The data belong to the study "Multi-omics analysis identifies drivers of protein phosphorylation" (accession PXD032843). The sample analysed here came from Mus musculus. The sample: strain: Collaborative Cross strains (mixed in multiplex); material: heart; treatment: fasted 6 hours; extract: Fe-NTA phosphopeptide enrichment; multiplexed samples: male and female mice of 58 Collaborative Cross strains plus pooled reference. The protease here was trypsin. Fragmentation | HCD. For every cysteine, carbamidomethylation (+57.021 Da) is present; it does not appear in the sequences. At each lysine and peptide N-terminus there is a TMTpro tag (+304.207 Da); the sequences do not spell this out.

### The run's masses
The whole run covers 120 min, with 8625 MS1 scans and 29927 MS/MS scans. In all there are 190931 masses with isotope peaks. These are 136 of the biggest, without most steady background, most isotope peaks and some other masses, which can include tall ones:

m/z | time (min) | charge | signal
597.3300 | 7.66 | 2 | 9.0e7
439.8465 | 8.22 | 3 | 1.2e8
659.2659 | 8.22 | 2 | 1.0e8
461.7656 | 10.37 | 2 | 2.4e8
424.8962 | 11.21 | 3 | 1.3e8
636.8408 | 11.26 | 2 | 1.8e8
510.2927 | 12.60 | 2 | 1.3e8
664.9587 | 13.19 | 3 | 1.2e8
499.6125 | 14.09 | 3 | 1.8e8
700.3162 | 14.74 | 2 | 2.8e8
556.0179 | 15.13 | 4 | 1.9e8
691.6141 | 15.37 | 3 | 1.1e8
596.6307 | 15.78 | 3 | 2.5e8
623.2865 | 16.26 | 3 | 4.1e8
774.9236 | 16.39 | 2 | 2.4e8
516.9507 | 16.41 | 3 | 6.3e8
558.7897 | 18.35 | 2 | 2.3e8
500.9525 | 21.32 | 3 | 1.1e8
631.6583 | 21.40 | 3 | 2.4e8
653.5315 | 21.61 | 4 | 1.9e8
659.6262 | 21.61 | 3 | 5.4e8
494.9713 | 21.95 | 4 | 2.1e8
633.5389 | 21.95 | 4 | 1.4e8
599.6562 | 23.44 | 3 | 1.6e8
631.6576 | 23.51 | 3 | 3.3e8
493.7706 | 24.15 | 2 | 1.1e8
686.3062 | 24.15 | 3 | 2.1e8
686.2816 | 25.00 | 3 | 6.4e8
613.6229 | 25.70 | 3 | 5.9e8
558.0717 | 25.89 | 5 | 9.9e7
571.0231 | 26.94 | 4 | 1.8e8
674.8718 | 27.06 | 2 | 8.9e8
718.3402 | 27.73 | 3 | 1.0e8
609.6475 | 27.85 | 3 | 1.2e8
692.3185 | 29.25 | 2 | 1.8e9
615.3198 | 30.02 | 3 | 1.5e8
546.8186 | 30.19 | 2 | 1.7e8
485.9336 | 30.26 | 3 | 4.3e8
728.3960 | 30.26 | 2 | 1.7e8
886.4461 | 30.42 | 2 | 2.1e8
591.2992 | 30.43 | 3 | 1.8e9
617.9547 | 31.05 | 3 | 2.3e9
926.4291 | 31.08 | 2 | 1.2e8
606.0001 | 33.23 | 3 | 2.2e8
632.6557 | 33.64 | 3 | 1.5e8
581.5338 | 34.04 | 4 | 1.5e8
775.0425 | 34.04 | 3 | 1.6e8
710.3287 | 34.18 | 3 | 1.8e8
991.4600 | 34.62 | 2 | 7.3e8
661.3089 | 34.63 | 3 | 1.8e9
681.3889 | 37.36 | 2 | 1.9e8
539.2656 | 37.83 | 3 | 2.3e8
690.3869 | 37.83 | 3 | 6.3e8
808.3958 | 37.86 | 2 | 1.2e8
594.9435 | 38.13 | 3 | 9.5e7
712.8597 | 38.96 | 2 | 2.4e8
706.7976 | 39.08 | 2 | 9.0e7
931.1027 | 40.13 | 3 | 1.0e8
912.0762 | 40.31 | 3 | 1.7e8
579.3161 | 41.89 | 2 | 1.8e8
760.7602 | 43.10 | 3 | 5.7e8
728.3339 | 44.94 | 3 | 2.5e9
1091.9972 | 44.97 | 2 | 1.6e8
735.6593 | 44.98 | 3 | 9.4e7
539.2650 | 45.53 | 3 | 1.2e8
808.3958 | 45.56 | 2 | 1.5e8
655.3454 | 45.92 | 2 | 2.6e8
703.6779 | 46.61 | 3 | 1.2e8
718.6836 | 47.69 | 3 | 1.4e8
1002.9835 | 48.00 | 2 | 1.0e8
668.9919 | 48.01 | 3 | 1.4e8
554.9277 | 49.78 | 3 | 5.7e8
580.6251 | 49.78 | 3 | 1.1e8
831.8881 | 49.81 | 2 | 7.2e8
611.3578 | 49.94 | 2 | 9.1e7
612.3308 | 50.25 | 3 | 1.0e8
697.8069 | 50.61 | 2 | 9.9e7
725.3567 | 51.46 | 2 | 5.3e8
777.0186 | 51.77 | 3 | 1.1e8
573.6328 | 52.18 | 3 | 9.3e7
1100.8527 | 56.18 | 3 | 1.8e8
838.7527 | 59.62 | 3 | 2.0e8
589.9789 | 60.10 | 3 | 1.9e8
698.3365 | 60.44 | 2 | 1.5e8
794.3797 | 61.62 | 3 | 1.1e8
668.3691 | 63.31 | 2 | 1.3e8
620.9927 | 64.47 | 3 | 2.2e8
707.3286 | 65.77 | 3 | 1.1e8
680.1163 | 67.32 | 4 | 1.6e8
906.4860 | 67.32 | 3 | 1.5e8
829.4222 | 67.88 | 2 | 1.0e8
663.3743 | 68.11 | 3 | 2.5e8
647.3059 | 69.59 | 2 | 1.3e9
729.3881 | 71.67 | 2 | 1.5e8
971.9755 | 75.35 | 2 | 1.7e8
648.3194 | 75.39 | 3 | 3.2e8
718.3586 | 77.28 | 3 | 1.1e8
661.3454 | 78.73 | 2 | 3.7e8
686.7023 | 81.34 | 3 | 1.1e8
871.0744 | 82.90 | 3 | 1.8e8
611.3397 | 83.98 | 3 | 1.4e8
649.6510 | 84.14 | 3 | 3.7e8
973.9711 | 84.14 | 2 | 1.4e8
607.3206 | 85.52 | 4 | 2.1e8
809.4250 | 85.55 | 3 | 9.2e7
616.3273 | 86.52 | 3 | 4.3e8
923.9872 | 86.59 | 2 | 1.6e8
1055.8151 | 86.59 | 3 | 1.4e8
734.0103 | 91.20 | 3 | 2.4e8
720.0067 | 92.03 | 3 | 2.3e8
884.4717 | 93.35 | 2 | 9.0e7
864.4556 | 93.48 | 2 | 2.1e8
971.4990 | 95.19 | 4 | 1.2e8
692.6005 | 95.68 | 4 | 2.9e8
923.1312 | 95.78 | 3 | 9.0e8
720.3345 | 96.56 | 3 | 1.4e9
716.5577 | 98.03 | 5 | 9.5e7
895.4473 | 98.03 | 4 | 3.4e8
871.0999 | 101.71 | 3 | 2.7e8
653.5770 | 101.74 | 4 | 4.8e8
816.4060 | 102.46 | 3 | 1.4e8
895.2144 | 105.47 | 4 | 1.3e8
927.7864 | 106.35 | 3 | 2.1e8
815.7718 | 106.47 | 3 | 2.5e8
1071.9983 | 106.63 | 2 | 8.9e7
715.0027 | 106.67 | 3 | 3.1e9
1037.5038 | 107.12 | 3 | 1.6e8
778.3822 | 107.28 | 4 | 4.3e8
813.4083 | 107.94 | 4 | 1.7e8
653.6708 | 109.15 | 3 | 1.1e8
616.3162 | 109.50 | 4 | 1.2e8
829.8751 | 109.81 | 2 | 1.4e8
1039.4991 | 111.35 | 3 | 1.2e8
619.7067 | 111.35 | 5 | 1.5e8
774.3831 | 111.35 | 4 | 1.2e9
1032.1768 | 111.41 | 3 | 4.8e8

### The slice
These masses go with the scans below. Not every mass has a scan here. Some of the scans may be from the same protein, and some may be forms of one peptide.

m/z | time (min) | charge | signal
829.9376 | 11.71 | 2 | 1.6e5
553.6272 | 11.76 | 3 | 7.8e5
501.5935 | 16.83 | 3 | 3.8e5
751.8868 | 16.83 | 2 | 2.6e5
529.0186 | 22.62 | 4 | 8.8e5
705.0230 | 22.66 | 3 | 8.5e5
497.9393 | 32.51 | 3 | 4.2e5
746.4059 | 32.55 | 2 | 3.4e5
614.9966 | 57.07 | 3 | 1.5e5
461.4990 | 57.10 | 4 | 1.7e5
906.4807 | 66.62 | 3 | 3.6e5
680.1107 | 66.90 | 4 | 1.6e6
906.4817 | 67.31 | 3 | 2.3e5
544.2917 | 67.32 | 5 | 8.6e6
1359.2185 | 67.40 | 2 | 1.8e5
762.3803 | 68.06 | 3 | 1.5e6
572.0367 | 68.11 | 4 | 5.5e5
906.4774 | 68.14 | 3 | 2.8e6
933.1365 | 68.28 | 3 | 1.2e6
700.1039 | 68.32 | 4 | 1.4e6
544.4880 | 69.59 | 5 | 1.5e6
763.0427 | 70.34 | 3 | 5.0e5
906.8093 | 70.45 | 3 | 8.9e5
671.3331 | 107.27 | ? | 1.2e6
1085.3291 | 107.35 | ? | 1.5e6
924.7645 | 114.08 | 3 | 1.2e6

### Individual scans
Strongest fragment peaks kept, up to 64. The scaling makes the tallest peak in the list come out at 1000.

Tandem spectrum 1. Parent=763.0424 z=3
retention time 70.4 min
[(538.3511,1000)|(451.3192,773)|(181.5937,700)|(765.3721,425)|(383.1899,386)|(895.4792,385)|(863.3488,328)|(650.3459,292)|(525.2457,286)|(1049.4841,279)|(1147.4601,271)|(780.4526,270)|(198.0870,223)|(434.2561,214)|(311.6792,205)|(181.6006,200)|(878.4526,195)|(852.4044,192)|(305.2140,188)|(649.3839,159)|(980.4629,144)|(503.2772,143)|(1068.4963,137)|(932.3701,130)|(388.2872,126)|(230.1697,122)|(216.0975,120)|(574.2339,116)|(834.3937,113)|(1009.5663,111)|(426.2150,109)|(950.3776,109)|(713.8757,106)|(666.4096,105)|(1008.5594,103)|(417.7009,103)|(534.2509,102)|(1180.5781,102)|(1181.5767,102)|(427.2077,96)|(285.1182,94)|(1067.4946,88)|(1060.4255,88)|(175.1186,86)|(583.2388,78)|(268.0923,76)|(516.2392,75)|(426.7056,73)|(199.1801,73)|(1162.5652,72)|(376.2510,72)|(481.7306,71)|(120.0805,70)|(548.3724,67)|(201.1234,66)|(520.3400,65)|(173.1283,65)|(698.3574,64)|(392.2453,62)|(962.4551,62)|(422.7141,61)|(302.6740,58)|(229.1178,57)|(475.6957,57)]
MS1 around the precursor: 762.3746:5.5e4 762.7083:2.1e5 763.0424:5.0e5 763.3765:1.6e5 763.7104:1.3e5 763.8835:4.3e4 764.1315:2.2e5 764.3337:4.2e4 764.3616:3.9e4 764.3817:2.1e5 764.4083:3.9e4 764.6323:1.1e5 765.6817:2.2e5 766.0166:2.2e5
Matched peaks: 120.0805 imm F | 173.1283 internal SL-CO | 198.0870 internal SQ-H2O | 201.1234 internal SL | 216.0975 internal SQ | 229.1178 internal IN(deam) | 305.2140 whole tag | 434.2561 b1 | 451.3192 y1 | 503.2772 b2-H3PO4 | 520.3400 y2-H2O | 538.3511 y2 | 583.2388 b2-H2O | 649.3839 y3-NH3 | 650.3459 b3-H3PO4 | 666.4096 y3 | 765.3721 b4-H3PO4 | 780.4526 y4 | 852.4044 b5-H3PO4 | 863.3488 b4 | 878.4526 y5-NH3 | 895.4792 y5 | 932.3701 b5-H2O | 950.3776 b5 | 980.4629 b6-H3PO4 | 1008.5594 y6 | 1009.5663 y6 M+1 | 1060.4255 b6-H2O | 1067.4946 b7-H3PO4 | 1068.4963 b7-H3PO4 M+1 | 1147.4601 b7-H2O | 1180.5781 b8-H3PO4 | 1181.5767 b8-H3PO4 M+1
Best hit: ES(ph)FDSQSLIN(deam)NQSK picked at isotope +1
Probability correct: 90%

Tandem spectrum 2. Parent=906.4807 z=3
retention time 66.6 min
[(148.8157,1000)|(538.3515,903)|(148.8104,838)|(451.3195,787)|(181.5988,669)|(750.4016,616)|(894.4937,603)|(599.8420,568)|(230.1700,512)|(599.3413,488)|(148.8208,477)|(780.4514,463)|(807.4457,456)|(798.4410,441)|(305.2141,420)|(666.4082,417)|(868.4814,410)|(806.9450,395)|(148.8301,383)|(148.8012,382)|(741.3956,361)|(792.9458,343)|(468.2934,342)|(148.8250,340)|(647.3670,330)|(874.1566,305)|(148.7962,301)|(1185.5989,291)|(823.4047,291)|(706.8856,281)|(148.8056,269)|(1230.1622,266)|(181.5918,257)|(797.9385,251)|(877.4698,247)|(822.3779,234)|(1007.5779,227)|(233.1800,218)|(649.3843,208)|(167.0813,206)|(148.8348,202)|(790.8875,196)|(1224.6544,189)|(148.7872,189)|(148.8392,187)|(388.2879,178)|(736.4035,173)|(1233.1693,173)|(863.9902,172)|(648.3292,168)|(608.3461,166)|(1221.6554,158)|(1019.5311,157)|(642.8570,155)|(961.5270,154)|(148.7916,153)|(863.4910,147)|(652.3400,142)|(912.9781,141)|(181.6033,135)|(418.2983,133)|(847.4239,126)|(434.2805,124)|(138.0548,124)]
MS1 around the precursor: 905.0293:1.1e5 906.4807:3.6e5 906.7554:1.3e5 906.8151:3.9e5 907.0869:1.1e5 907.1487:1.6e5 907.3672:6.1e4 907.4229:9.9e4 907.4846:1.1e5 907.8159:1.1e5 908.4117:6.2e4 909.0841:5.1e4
Matched peaks: 305.2141 whole tag | 451.3195 y1 | 468.2934 b3-H3PO4^2 | 538.3515 y2 | 599.3413 b5-H3PO4^2 | 599.8420 b5-H3PO4^2 M+1 | 642.8570 b6-H3PO4^2 | 648.3292 b5^2 | 649.3843 y3-NH3 | 666.4082 y3 | 706.8856 b7-H3PO4^2 | 750.4016 b8-H3PO4^2 | 780.4514 y4 | 806.9450 b9-H3PO4^2 | 807.4457 b9-H3PO4^2 M+1 | 847.4239 b9-NH3^2 | 863.4910 b10-H3PO4^2 | 863.9902 b10-H3PO4^2 M+1 | 877.4698 y5-NH3 | 894.4937 y5 | 1007.5779 y6
Best hit: KES(ph)FDSQSLINNQSK
Probability correct: 98%

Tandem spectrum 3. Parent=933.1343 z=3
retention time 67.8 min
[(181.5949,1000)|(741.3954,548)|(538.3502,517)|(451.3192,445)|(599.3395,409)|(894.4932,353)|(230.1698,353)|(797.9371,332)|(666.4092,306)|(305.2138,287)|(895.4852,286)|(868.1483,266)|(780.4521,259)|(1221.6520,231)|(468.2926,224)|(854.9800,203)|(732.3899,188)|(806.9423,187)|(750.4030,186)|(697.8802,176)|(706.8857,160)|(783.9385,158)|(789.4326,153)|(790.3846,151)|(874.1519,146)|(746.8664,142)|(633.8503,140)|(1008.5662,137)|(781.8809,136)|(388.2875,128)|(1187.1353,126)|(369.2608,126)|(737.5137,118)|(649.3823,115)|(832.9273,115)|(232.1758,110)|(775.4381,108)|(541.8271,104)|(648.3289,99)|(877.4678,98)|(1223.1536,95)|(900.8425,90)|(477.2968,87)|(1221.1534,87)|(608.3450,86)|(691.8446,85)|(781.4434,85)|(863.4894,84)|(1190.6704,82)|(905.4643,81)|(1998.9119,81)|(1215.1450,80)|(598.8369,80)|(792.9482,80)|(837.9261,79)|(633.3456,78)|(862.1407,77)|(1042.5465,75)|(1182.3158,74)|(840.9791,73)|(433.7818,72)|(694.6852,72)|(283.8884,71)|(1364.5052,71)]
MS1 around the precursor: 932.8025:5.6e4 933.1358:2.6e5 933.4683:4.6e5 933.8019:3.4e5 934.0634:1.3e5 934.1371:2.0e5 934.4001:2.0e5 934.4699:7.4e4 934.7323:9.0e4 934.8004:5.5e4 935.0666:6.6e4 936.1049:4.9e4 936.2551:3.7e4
Relative to scan 2, the neutral mass is about 79.96 Da heavier. Recurring here: that scan's b5^2, y1, y2, y3, y4 and y5.
Matched peaks: 305.2138 whole tag | 369.2608 b1^2 | 433.7818 b2^2 | 451.3192 y1 | 468.2926 b3-H3PO4^2 | 538.3502 y2 | 541.8271 b4-H3PO4^2 | 599.3395 b5-H3PO4^2 | 648.3289 b5^2 | 649.3823 y3-NH3 | 666.4092 y3 | 691.8446 b6^2 | 706.8857 b7-H3PO4^2 | 737.5137 b1 | 746.8664 b7-H2O^2 | 780.4521 y4 | 790.3846 b8-H3PO4^2 | 877.4678 y5-NH3 | 894.4932 y5
Best hit: KES(ph)FDSQS(ph)LINNQSK
Probability correct: 90%
Could also be: KES(ph)FDS(ph)QSLINNQSK - 5%
Localization is not certain.

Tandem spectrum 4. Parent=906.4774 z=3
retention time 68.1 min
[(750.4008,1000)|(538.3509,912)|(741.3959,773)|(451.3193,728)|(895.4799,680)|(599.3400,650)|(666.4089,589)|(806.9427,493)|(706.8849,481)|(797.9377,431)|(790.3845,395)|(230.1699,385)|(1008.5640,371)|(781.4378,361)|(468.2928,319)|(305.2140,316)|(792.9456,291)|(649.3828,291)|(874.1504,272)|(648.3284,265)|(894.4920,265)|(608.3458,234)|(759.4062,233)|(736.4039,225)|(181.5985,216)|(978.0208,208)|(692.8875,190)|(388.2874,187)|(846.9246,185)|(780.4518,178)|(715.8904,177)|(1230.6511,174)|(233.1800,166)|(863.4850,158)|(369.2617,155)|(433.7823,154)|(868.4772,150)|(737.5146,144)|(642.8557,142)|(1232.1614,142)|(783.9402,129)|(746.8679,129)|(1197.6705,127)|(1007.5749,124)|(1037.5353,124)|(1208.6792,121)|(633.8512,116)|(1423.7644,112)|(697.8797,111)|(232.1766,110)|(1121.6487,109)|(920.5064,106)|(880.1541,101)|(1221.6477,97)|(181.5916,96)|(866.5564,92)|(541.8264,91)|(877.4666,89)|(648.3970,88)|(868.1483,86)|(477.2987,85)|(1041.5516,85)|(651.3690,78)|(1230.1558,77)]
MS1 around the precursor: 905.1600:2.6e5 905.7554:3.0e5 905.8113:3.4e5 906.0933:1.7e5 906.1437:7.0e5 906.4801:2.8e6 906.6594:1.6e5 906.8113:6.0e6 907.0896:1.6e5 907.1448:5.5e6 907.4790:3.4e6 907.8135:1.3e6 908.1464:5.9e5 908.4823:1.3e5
The same precursor as scan 2, but 2 min later. Shared peaks include that scan's b5^2, y1, y2, y3, y4, y5 and y6.
Matched peaks: 305.2140 whole tag | 369.2617 b1^2 | 433.7823 b2^2 | 451.3193 y1 | 468.2928 b3-H3PO4^2 | 538.3509 y2 | 541.8264 b4-H3PO4^2 | 599.3400 b5-H3PO4^2 | 642.8557 b6-H3PO4^2 | 648.3284 b5^2 | 648.3970 y3-H2O | 649.3828 y3-NH3 | 666.4089 y3 | 706.8849 b7-H3PO4^2 | 737.5146 b1 | 746.8679 b7-H2O^2 | 750.4008 b8-H3PO4^2 | 780.4518 y4 | 790.3845 b8-H2O^2 | 806.9427 b9-H3PO4^2 | 846.9246 b9-H2O^2 | 863.4850 b10-H3PO4^2 | 866.5564 b2 | 877.4666 y5-NH3 | 894.4920 y5 | 920.5064 b11-H3PO4^2 | 1007.5749 y6 | 1041.5516 b13-H3PO4^2 | 1197.6705 b5-H3PO4
Best hit: KES(ph)FDSQSLINNQSK
Probability correct: 99%

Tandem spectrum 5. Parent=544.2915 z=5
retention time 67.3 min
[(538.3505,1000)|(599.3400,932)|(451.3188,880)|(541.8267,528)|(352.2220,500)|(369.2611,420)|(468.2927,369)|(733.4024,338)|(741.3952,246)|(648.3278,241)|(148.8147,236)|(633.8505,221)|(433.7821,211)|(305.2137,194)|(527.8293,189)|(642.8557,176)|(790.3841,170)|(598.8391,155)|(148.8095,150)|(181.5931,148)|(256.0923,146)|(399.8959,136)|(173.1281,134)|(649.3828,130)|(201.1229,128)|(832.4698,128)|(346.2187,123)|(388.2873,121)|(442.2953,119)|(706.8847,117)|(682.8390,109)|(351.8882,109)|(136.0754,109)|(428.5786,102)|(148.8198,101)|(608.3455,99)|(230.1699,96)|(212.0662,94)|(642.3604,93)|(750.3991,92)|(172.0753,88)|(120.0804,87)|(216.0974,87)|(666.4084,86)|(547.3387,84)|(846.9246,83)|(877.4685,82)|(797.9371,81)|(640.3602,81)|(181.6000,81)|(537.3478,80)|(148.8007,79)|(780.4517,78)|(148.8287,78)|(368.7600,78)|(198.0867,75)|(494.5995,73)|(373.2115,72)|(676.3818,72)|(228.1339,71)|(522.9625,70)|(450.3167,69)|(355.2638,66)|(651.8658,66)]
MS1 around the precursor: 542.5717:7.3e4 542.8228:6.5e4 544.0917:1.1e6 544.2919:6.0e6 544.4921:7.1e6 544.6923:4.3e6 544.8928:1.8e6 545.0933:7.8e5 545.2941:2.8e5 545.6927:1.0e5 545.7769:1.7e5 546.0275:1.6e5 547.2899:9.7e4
The same neutral mass as scan 2, at another charge. Shared peaks include that scan's b5^2, y1, y2, y3 and y4.
Matched peaks: 120.0804 imm F | 173.1281 internal SL-CO | 198.0867 internal SQ-H2O | 201.1229 internal SL | 216.0974 internal SQ | 228.1339 internal IN | 305.2137 whole tag | 369.2611 b1^2 | 433.7821 b2^2 | 451.3188 y1 | 468.2927 b3-H3PO4^2 | 538.3505 y2 | 541.8267 b4-H3PO4^2 | 599.3400 b5-H3PO4^2 | 642.8557 b6-H3PO4^2 | 648.3278 b5^2 | 649.3828 y3-NH3 | 666.4084 y3 | 682.8390 b6-H2O^2 | 706.8847 b7-H3PO4^2 | 750.3991 b8-H3PO4^2 | 780.4517 y4 | 790.3841 b8-H2O^2 | 846.9246 b9-H2O^2 | 877.4685 y5-NH3
Best hit: KES(ph)FDSQSLINNQSK
Probability correct: 99%

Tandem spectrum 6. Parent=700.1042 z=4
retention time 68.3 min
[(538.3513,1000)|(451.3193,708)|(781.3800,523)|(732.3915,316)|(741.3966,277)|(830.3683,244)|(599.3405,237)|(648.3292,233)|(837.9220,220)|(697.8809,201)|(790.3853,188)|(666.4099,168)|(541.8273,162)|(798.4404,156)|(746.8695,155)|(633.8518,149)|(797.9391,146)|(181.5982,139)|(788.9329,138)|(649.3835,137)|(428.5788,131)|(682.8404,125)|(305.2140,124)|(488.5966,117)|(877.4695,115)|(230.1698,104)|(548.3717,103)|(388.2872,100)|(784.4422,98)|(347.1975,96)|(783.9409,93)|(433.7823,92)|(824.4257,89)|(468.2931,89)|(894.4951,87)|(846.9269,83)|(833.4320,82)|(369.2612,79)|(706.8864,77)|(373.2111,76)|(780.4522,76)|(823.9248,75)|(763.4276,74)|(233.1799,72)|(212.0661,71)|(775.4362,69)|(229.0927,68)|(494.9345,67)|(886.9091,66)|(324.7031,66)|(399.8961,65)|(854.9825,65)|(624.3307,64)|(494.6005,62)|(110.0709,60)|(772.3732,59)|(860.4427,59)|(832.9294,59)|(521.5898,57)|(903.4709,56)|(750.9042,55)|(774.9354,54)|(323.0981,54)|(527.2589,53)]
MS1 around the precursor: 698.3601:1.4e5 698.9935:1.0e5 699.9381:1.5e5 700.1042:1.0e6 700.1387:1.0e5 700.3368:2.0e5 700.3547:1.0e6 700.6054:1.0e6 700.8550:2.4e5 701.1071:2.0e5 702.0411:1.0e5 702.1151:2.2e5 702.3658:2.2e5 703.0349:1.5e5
The same neutral mass as scan 3, at another charge and at about the same time. A modification may sit on another residue here, which would move the fragments between the two sites. The peaks in common include scan 3's b1^2, b2^2, b5^2, y1, y2, y3, y4 and y5.
Matched peaks: 229.0927 internal NN | 305.2140 whole tag | 324.7031 y3-H2O^2 | 369.2612 b1^2 | 433.7823 b2^2 | 451.3193 y1 | 468.2931 b3-H3PO4^2 | 538.3513 y2 | 541.8273 b4-H3PO4^2 | 599.3405 b5-H3PO4^2 | 648.3292 b5^2 | 649.3835 y3-NH3 | 666.4099 y3 | 682.8404 b6-H3PO4^2 | 746.8695 b7-H3PO4^2 | 763.4276 y4-NH3 | 780.4522 y4 | 790.3853 b8-H3PO4^2 | 830.3683 b8-H2O^2 | 846.9269 b9-H3PO4^2 | 877.4695 y5-NH3 | 886.9091 b9-H2O^2 | 894.4951 y5 | 903.4709 b10-H3PO4^2
Best hit: KES(ph)FDS(ph)QSLINNQSK
Probability correct: 90%
Could also be: KES(ph)FDSQS(ph)LINNQSK - 5%
Localization is not certain.

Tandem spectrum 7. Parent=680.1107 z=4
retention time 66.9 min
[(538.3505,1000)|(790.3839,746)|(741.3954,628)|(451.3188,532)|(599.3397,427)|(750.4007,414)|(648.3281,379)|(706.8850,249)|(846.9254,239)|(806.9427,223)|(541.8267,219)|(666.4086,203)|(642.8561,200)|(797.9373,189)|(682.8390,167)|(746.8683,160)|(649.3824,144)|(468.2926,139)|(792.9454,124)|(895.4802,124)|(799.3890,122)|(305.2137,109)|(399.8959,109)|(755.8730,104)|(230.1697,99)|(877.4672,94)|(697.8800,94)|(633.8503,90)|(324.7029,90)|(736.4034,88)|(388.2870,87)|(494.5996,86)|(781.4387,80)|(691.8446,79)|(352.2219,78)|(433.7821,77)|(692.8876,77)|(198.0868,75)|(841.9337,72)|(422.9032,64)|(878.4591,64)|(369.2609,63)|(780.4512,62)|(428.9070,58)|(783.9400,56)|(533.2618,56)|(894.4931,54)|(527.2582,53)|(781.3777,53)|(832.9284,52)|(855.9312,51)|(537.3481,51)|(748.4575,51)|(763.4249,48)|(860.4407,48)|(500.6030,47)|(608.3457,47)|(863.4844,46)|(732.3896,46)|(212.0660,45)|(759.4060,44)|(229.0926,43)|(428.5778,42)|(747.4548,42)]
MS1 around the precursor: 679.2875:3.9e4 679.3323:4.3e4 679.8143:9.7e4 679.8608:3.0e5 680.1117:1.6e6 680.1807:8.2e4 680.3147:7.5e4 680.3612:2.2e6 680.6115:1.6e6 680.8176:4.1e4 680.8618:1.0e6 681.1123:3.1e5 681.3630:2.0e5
The same neutral mass as scan 4, in a different charge state. Recurring here: that scan's b1^2, b2^2, b5^2, y1, y2, y3, y4 and y5.
Matched peaks: 229.0926 internal NN | 305.2137 whole tag | 324.7029 y3-H2O^2 | 369.2609 b1^2 | 433.7821 b2^2 | 451.3188 y1 | 468.2926 b3-H3PO4^2 | 538.3505 y2 | 541.8267 b4-H3PO4^2 | 599.3397 b5-H3PO4^2 | 642.8561 b6-H3PO4^2 | 648.3281 b5^2 | 649.3824 y3-NH3 | 666.4086 y3 | 682.8390 b6-H2O^2 | 691.8446 b6^2 | 706.8850 b7-H3PO4^2 | 746.8683 b7-H2O^2 | 750.4007 b8-H3PO4^2 | 755.8730 b7^2 | 763.4249 y4-NH3 | 780.4512 y4 | 790.3839 b8-H2O^2 | 799.3890 b8^2 | 806.9427 b9-H3PO4^2 | 846.9254 b9-H2O^2 | 855.9312 b9^2 | 863.4844 b10-H3PO4^2 | 877.4672 y5-NH3 | 894.4931 y5
Best hit: KES(ph)FDSQSLINNQSK
Probability correct: 99%

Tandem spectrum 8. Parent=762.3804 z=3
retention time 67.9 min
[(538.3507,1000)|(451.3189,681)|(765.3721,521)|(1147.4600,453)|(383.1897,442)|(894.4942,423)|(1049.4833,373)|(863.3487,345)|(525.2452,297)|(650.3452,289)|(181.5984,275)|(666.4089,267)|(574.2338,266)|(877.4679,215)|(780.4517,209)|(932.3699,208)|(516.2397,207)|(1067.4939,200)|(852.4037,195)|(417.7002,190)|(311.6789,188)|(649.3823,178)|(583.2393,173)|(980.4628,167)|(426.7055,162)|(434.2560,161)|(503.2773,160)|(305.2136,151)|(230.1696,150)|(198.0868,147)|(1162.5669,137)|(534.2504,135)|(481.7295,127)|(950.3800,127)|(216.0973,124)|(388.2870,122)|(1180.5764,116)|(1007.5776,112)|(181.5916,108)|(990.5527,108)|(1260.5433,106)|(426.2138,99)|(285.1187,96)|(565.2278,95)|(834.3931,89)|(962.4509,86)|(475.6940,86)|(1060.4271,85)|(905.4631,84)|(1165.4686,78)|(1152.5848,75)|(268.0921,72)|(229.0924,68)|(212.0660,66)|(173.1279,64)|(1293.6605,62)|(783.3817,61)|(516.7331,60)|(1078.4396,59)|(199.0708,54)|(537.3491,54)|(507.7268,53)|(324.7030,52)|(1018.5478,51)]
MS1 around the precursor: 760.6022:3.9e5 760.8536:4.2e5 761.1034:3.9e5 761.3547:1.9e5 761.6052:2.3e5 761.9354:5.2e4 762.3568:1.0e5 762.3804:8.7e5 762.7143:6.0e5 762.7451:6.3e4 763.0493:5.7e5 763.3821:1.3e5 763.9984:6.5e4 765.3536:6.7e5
Against scan 4, the neutral mass is about 432.29 Da lighter. Shared peaks include that scan's y1, y2, y3, y4, y5 and y6. Shifted by that mass: that scan's b2 to 434.2560 (b1 here).
Matched peaks: 198.0868 internal SQ-H2O | 216.0973 internal SQ | 229.0924 internal NN | 305.2136 whole tag | 324.7030 y3-H2O^2 | 434.2560 b1 | 451.3189 y1 | 503.2773 b2-H3PO4 | 538.3507 y2 | 583.2393 b2-H2O | 649.3823 y3-NH3 | 650.3452 b3-H3PO4 | 666.4089 y3 | 765.3721 b4-H3PO4 | 780.4517 y4 | 852.4037 b5-H3PO4 | 863.3487 b4 | 877.4679 y5-NH3 | 894.4942 y5 | 932.3699 b5-H2O | 950.3800 b5 | 980.4628 b6-H3PO4 | 990.5527 y6-NH3 | 1007.5776 y6 | 1060.4271 b6-H2O | 1067.4939 b7-H3PO4 | 1078.4396 b6 | 1147.4600 b7-H2O | 1165.4686 b7 | 1180.5764 b8-H3PO4 | 1260.5433 b8-H2O | 1293.6605 b9-H3PO4
Best hit: ES(ph)FDSQSLINNQSK
Probability correct: 99%

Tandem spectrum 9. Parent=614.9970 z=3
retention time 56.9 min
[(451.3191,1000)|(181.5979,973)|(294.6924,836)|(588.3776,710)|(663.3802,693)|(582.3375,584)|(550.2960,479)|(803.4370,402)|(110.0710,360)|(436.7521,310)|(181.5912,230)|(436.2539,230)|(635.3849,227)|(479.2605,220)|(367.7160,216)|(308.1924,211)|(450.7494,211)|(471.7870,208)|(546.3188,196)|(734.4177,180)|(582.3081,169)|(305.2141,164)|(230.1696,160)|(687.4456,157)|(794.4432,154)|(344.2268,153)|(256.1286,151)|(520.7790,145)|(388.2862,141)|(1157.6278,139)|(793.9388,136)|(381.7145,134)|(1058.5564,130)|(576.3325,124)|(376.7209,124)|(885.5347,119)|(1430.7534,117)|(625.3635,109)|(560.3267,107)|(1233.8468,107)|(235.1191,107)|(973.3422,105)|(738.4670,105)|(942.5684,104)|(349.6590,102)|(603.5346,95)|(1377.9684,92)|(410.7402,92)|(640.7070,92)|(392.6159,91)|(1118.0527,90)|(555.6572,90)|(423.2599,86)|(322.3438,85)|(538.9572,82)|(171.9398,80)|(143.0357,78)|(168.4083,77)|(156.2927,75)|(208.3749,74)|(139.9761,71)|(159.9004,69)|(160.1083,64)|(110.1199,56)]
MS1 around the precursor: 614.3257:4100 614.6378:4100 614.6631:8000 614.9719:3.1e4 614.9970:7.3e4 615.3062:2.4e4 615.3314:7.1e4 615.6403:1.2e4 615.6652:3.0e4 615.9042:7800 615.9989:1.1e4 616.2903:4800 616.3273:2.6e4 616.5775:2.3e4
Matched peaks: 110.0710 imm H | 256.1286 internal PGT | 294.6924 y2^2 | 305.2141 whole tag | 344.2268 y3^2 | 423.2599 y5^2 | 436.2539 b1 | 451.3191 y1 | 471.7870 y6^2 | 550.2960 b2 | 582.3375 parent-H3PO4^3 | 588.3776 y2 | 635.3849 a3 | 663.3802 b3 | 687.4456 y3 | 734.4177 b4 | 803.4370 b5-H3PO4 | 942.5684 y6 | 1058.5564 b8-H3PO4 | 1157.6278 b9-H3PO4
Best hit: MNIAS(ph)PGTVHK
Probability correct: 99%

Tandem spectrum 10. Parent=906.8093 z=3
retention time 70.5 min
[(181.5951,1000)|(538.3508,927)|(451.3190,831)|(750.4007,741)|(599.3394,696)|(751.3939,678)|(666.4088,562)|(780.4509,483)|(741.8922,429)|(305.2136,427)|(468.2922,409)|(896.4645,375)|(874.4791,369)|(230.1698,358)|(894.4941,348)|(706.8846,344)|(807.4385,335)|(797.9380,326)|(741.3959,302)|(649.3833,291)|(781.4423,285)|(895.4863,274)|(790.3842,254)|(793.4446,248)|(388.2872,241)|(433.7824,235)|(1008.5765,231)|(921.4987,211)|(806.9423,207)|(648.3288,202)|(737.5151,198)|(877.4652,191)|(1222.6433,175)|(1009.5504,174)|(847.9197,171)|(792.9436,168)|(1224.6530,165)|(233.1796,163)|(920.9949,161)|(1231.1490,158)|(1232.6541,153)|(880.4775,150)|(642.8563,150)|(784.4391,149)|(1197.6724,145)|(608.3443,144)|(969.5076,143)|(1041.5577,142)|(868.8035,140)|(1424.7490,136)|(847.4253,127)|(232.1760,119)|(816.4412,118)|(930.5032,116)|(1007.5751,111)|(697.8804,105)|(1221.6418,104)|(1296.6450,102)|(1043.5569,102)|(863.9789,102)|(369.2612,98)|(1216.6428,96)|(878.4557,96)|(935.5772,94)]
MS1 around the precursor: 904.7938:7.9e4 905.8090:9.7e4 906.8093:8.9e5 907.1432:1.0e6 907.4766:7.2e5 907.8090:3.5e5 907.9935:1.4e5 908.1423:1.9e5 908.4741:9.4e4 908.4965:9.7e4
Matched peaks: 305.2136 whole tag | 369.2612 b1^2 | 433.7824 b2^2 | 451.3190 y1 | 468.2922 b3-H3PO4^2 | 538.3508 y2 | 599.3394 b5-H3PO4^2 | 642.8563 b6-H3PO4^2 | 648.3288 b5^2 | 649.3833 y3-NH3 | 666.4088 y3 | 706.8846 b7-H3PO4^2 | 737.5151 b1 | 750.4007 b8-H3PO4^2 | 780.4509 y4 | 790.3842 b8-H2O^2 | 806.9423 b9-H3PO4^2 | 807.4385 b9-H3PO4^2 M+1 | 847.4253 b9-NH3^2 | 847.9197 b9-NH3^2 M+1 | 877.4652 y5-NH3 | 894.4941 y5 | 935.5772 b3-H3PO4 | 1007.5751 y6 | 1008.5765 y6 M+1 | 1041.5577 b13-H3PO4^2 | 1197.6724 b5-H3PO4
Best hit: KES(ph)FDSQSLINNQSK picked at isotope +1
Probability correct: 90%

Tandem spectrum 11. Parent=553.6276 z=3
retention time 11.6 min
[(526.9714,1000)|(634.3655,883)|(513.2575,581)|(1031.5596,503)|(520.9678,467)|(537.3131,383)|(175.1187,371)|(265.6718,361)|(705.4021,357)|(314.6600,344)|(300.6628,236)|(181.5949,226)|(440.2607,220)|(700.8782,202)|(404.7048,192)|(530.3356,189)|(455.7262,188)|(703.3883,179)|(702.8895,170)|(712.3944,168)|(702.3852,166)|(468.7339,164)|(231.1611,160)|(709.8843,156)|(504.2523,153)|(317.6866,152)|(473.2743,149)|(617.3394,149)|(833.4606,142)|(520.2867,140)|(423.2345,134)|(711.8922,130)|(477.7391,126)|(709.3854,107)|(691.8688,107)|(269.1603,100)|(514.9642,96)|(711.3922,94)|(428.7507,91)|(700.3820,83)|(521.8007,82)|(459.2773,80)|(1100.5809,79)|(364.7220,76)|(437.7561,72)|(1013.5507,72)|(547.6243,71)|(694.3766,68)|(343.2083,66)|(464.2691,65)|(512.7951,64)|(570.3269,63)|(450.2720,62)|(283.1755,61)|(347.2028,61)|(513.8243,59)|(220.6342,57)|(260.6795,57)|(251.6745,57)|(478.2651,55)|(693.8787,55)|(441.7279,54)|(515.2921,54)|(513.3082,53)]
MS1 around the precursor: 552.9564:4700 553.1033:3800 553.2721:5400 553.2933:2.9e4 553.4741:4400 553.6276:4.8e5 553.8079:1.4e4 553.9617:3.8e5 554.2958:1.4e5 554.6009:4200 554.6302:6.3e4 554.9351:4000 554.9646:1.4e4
Matched peaks: 175.1187 y1 | 220.6342 y4^2 | 231.1611 b1^2 | 265.6718 b2-H3PO4^2 | 269.1603 y5^2 | 314.6600 b2^2 | 317.6866 y6^2 | 343.2083 y3 | 364.7220 b4-H3PO4^2 | 404.7048 b4-H2O^2 | 423.2345 y4-NH3 | 428.7507 b5-H3PO4^2 | 440.2607 y4 | 464.2691 b6-H3PO4^2 | 468.7339 b5-H2O^2 | 477.7391 b5^2 | 504.2523 b6-H2O^2 | 512.7951 b7-H3PO4^2 | 513.2575 b6^2 | 520.2867 y5-NH3 | 520.9678 parent-H3PO4^3 | 530.3356 b2-H3PO4 | 537.3131 y5 | 547.6243 parent-H2O^3 | 617.3394 y6-NH3 | 634.3655 y6 | 705.4021 y7 | 833.4606 y8 | 1013.5507 y10-H2O | 1031.5596 y10 | 1100.5809 y11-H3PO4
Best hit: RS(ph)PTQAPPPPAR
Probability correct: 99%

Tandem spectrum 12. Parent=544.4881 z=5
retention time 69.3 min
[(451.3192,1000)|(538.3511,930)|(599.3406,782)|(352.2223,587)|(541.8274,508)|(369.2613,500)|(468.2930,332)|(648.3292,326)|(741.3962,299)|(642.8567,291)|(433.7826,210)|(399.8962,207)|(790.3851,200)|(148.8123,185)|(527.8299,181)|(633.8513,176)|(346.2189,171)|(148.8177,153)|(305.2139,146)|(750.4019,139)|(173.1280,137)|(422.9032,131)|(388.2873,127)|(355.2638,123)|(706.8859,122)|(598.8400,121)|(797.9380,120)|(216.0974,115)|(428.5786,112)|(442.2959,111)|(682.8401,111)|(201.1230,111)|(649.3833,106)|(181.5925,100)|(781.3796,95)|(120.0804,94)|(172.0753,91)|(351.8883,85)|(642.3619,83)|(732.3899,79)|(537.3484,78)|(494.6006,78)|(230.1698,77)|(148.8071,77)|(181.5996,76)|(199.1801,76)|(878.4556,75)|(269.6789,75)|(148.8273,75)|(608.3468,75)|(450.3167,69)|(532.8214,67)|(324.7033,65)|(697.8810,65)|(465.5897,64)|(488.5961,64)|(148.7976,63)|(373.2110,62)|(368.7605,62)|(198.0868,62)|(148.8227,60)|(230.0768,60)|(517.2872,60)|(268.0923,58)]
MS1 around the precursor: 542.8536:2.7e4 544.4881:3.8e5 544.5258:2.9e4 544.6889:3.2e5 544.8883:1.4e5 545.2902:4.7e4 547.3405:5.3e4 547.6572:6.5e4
Matched peaks: 120.0804 imm F | 173.1280 internal SL-CO | 198.0868 internal SQ-H2O | 201.1230 internal SL | 216.0974 internal SQ | 230.0768 internal NN(deam) | 269.6789 y2^2 | 305.2139 whole tag | 324.7033 y3-H2O^2 | 369.2613 b1^2 | 433.7826 b2^2 | 451.3192 y1 | 468.2930 b3-H3PO4^2 | 517.2872 b3^2 | 538.3511 y2 | 541.8274 b4-H3PO4^2 | 599.3406 b5-H3PO4^2 | 642.8567 b6-H3PO4^2 | 648.3292 b5^2 | 649.3833 y3-NH3 | 682.8401 b6-H2O^2 | 706.8859 b7-H3PO4^2 | 750.4019 b8-H3PO4^2 | 790.3851 b8-H2O^2 | 878.4556 y5-NH3
Best hit: KES(ph)FDSQSLINN(deam)QSK
Probability correct: 35%
Could also be: KES(ph)FDSQSLIN(deam)NQSK - 35%; KES(ph)FDSQSLINNQ(deam)SK - 20%

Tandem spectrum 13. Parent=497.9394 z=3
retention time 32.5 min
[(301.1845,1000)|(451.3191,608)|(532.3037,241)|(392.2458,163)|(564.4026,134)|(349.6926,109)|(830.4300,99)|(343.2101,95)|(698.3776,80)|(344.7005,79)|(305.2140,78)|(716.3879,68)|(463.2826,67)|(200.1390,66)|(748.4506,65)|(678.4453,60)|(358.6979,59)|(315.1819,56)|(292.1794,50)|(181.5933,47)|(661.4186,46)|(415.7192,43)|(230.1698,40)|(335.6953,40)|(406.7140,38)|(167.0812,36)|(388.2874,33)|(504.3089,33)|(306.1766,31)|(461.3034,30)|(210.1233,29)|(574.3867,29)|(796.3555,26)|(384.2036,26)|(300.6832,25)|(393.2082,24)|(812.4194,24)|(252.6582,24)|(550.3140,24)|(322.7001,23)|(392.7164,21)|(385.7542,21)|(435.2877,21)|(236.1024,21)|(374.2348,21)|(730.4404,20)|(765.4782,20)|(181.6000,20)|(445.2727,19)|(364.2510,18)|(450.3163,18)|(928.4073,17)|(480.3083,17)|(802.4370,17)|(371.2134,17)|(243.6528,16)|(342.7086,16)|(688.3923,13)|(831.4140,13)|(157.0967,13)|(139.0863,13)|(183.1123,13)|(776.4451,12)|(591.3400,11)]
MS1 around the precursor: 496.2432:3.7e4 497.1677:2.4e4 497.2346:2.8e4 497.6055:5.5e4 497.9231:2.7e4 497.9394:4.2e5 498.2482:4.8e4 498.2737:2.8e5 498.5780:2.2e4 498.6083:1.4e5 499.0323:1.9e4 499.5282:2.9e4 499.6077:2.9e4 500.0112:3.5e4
Matched peaks: 305.2140 whole tag | 364.2510 a1 | 374.2348 y4-H2O^2 | 392.2458 b1 | 435.2877 a2 | 445.2727 b2-H2O | 451.3191 y1 | 463.2826 b2 | 532.3037 b3-H3PO4 | 564.4026 y2 | 661.4186 y3-NH3 | 678.4453 y3 | 716.3879 b5-H3PO4 | 748.4506 y4-NH3 | 765.4782 y4 | 796.3555 b5-H2O | 830.4300 b6-H3PO4 | 928.4073 b6
Best hit: SAS(ph)PSNIK
Probability correct: 99%

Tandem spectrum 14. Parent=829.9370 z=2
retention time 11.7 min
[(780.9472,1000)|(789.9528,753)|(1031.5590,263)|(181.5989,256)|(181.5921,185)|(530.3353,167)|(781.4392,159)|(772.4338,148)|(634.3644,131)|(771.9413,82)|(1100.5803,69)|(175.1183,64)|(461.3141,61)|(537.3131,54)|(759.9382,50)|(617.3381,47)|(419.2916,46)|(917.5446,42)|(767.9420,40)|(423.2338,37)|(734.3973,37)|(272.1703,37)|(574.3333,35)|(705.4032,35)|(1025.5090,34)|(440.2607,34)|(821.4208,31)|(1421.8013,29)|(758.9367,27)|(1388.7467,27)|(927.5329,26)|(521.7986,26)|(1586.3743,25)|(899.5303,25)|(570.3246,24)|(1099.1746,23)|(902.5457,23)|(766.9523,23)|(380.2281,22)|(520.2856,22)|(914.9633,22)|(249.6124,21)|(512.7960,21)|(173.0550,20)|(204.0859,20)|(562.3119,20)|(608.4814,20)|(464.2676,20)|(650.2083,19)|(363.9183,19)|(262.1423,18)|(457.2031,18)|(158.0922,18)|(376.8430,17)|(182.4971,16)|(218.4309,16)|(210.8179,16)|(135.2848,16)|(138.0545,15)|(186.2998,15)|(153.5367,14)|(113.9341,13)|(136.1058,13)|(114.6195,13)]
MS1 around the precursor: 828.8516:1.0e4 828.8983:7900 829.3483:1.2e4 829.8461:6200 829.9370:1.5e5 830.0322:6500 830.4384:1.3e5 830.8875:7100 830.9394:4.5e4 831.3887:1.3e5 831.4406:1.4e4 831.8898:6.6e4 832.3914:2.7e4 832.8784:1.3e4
The same neutral mass as scan 11, at another charge and at about the same time. Shared peaks include scan 11's y1, y4, y5, y6, y7 and y10.
Matched peaks: 158.0922 y1-NH3 | 175.1183 y1 | 423.2338 y4-NH3 | 440.2607 y4 | 461.3141 b1 | 464.2676 b6-H3PO4^2 | 512.7960 b7-H3PO4^2 | 520.2856 y5-NH3 | 530.3353 b2-H3PO4 | 537.3131 y5 | 617.3381 y6-NH3 | 634.3644 y6 | 705.4032 y7 | 780.9472 parent-H3PO4^2 | 821.4208 parent-NH3^2 | 927.5329 b6-H3PO4 | 1025.5090 b6 | 1031.5590 y10 | 1100.5803 y11-H3PO4
Best hit: RS(ph)PTQAPPPPAR
Probability correct: 99%

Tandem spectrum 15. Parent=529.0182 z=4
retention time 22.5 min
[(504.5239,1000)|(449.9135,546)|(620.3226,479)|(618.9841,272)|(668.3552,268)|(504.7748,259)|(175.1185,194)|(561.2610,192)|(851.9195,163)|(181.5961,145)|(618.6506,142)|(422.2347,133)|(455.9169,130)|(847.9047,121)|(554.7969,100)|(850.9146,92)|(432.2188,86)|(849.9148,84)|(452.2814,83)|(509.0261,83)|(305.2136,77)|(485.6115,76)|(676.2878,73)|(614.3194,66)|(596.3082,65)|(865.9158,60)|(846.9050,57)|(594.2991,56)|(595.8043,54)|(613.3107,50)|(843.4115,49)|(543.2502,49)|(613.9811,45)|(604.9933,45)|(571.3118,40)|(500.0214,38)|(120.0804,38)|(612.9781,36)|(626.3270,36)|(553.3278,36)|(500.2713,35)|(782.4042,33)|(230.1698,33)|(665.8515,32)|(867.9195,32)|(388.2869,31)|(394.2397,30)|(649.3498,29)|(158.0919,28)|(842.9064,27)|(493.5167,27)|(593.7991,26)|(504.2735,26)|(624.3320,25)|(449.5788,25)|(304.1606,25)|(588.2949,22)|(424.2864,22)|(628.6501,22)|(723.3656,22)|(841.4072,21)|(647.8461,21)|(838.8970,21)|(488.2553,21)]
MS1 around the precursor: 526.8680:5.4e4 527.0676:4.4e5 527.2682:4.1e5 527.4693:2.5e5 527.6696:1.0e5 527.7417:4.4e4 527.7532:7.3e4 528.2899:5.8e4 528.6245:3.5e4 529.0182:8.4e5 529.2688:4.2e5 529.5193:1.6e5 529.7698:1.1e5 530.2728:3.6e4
Matched peaks: 120.0804 imm F | 158.0919 y1-NH3 | 175.1185 y1 | 304.1606 y2 | 305.2136 whole tag | 422.2347 y7^3 | 424.2864 a1 | 432.2188 y3 | 452.2814 b1 | 504.5239 parent-H3PO4^4 | 504.7748 parent-H3PO4^4 M+1 | 543.2502 y4-H2O | 553.3278 b2 | 554.7969 y6^2 | 561.2610 y4 | 624.3320 y7-NH3^2 | 668.3552 b3 | 676.2878 y5 | 782.4042 y10-H3PO4^2
Best hit: FTDT(ph)RKDEQER
Probability correct: 98%

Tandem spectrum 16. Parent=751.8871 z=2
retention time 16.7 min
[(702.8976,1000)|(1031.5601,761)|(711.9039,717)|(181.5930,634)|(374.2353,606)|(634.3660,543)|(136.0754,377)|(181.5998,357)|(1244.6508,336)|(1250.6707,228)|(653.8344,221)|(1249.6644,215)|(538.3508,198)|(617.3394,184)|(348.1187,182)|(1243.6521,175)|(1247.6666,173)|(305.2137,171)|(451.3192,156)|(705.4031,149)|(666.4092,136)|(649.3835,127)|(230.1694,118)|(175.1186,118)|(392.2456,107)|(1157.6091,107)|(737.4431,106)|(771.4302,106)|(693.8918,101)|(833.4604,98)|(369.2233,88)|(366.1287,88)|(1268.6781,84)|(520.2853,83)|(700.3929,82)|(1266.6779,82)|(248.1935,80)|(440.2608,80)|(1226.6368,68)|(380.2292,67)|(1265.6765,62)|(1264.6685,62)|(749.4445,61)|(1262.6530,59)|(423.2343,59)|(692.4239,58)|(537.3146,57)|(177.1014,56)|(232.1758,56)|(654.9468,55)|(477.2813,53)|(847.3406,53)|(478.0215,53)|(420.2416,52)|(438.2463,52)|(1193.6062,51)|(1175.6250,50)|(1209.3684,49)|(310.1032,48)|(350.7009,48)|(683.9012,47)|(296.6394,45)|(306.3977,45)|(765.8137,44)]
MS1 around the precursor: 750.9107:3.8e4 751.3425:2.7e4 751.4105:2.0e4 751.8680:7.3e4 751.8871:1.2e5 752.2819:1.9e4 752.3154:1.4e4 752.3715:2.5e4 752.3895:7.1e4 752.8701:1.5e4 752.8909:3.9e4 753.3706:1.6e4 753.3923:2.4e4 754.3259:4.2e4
Relative to scan 14, this peptide measures about 156.10 Da lighter. Shared peaks include scan 14's y1, y4, y5, y6, y7 and y10.
Matched peaks: 175.1186 y1 | 305.2137 whole tag | 423.2343 y4-NH3 | 440.2608 y4 | 520.2853 y5-NH3 | 537.3146 y5 | 617.3394 y6-NH3 | 634.3660 y6 | 700.3929 b4-H3PO4 | 702.8976 parent-H3PO4^2 | 705.4031 y7 | 771.4302 b5-H3PO4 | 833.4604 y8 | 1031.5601 y10
Best hit: S(ph)PTQAPPPPAR
Probability correct: 99%

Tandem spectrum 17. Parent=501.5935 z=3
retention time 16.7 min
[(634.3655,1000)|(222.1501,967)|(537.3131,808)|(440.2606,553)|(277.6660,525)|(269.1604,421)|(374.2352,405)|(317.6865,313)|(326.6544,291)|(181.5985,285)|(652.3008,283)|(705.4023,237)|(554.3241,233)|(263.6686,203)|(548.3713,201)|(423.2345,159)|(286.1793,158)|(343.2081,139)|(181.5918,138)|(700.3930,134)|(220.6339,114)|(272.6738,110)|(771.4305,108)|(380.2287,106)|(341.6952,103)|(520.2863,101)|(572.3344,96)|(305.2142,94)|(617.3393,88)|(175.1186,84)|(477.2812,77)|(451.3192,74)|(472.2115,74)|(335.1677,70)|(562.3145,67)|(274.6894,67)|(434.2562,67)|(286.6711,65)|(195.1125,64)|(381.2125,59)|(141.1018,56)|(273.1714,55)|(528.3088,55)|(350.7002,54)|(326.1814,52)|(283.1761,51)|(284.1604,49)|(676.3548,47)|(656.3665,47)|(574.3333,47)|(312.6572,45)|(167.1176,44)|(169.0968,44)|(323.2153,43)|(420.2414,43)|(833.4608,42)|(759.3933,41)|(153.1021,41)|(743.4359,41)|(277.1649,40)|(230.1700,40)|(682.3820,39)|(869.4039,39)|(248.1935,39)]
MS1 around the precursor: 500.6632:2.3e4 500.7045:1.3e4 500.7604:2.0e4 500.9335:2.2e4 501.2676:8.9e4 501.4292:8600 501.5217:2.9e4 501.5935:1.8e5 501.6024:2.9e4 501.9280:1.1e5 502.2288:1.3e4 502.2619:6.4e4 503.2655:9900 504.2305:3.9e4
The same neutral mass as scan 16, in a different charge state and at about the same time. Shared peaks include that scan's y1, y4, y5, y6, y7 and y8.
Matched peaks: 141.1018 internal AP-CO | 167.1176 internal PP-CO | 169.0968 internal AP | 175.1186 y1 | 195.1125 internal PP | 220.6339 y4^2 | 269.1604 y5^2 | 305.2142 whole tag | 317.6865 y6^2 | 326.1814 y3-NH3 | 343.2081 y3 | 423.2345 y4-NH3 | 440.2606 y4 | 472.2115 b1 | 520.2863 y5-NH3 | 537.3131 y5 | 572.3344 b3-H3PO4 | 617.3393 y6-NH3 | 634.3655 y6 | 652.3008 b3-H2O | 700.3930 b4-H3PO4 | 705.4023 y7 | 771.4305 b5-H3PO4 | 833.4608 y8 | 869.4039 b5
Best hit: S(ph)PTQAPPPPAR
Probability correct: 99%

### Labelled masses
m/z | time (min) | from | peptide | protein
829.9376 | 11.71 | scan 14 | RS(ph)PTQAPPPPAR | Sorbs2
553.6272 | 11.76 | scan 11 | RS(ph)PTQAPPPPAR | Sorbs2
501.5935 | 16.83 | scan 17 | S(ph)PTQAPPPPAR | Sorbs2
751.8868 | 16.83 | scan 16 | S(ph)PTQAPPPPAR | Sorbs2
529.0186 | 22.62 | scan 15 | FTDT(ph)RKDEQER | Eef2
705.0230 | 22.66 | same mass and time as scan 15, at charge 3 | FTDT(ph)RKDEQER | Eef2
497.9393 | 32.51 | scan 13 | SAS(ph)PSNIK | Snrk
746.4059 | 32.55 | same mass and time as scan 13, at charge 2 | SAS(ph)PSNIK | Snrk
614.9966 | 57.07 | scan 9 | MNIAS(ph)PGTVHK | Snrk
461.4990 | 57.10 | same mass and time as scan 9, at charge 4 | MNIAS(ph)PGTVHK | Snrk
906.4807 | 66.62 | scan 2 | KES(ph)FDSQSLINNQSK | Sorbs2
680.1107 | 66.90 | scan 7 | KES(ph)FDSQSLINNQSK | Sorbs2
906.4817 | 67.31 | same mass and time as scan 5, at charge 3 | KES(ph)FDSQSLINNQSK | Sorbs2
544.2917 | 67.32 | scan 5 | KES(ph)FDSQSLINNQSK | Sorbs2
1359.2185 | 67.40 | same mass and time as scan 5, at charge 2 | KES(ph)FDSQSLINNQSK | Sorbs2
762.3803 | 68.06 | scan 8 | ES(ph)FDSQSLINNQSK | Sorbs2
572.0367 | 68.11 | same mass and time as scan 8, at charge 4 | ES(ph)FDSQSLINNQSK | Sorbs2
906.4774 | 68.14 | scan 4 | KES(ph)FDSQSLINNQSK | Sorbs2
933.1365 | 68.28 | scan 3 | KES(ph)FDSQS(ph)LINNQSK (site uncertain) | Sorbs2
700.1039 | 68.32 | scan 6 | KES(ph)FDS(ph)QSLINNQSK (site uncertain) | Sorbs2
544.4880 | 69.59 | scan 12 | KES(ph)FDSQSLINN(deam)QSK (uncertain) | Sorbs2
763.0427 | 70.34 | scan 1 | ES(ph)FDSQSLIN(deam)NQSK picked at isotope +1 | Sorbs2
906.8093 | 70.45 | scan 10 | KES(ph)FDSQSLINNQSK picked at isotope +1 | Sorbs2
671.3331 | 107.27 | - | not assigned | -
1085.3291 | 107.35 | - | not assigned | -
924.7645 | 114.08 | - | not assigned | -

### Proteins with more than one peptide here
- Scans 1, 2, 3, 4, 5, 6, 7, 8, 10, 11, 12, 14, 16 and 17: 4 peptides of Sorbin and SH3 domain containing 2 (Sorbs2, D3Z0N2). These scans cover residues 27-53 of its 57 residues.
- Scans 9 and 13: 2 peptides of SNF-related serine/threonine-protein kinase (Snrk, Q8VDU5). These scans cover residues 349-356 and 514-524 of its 748 residues.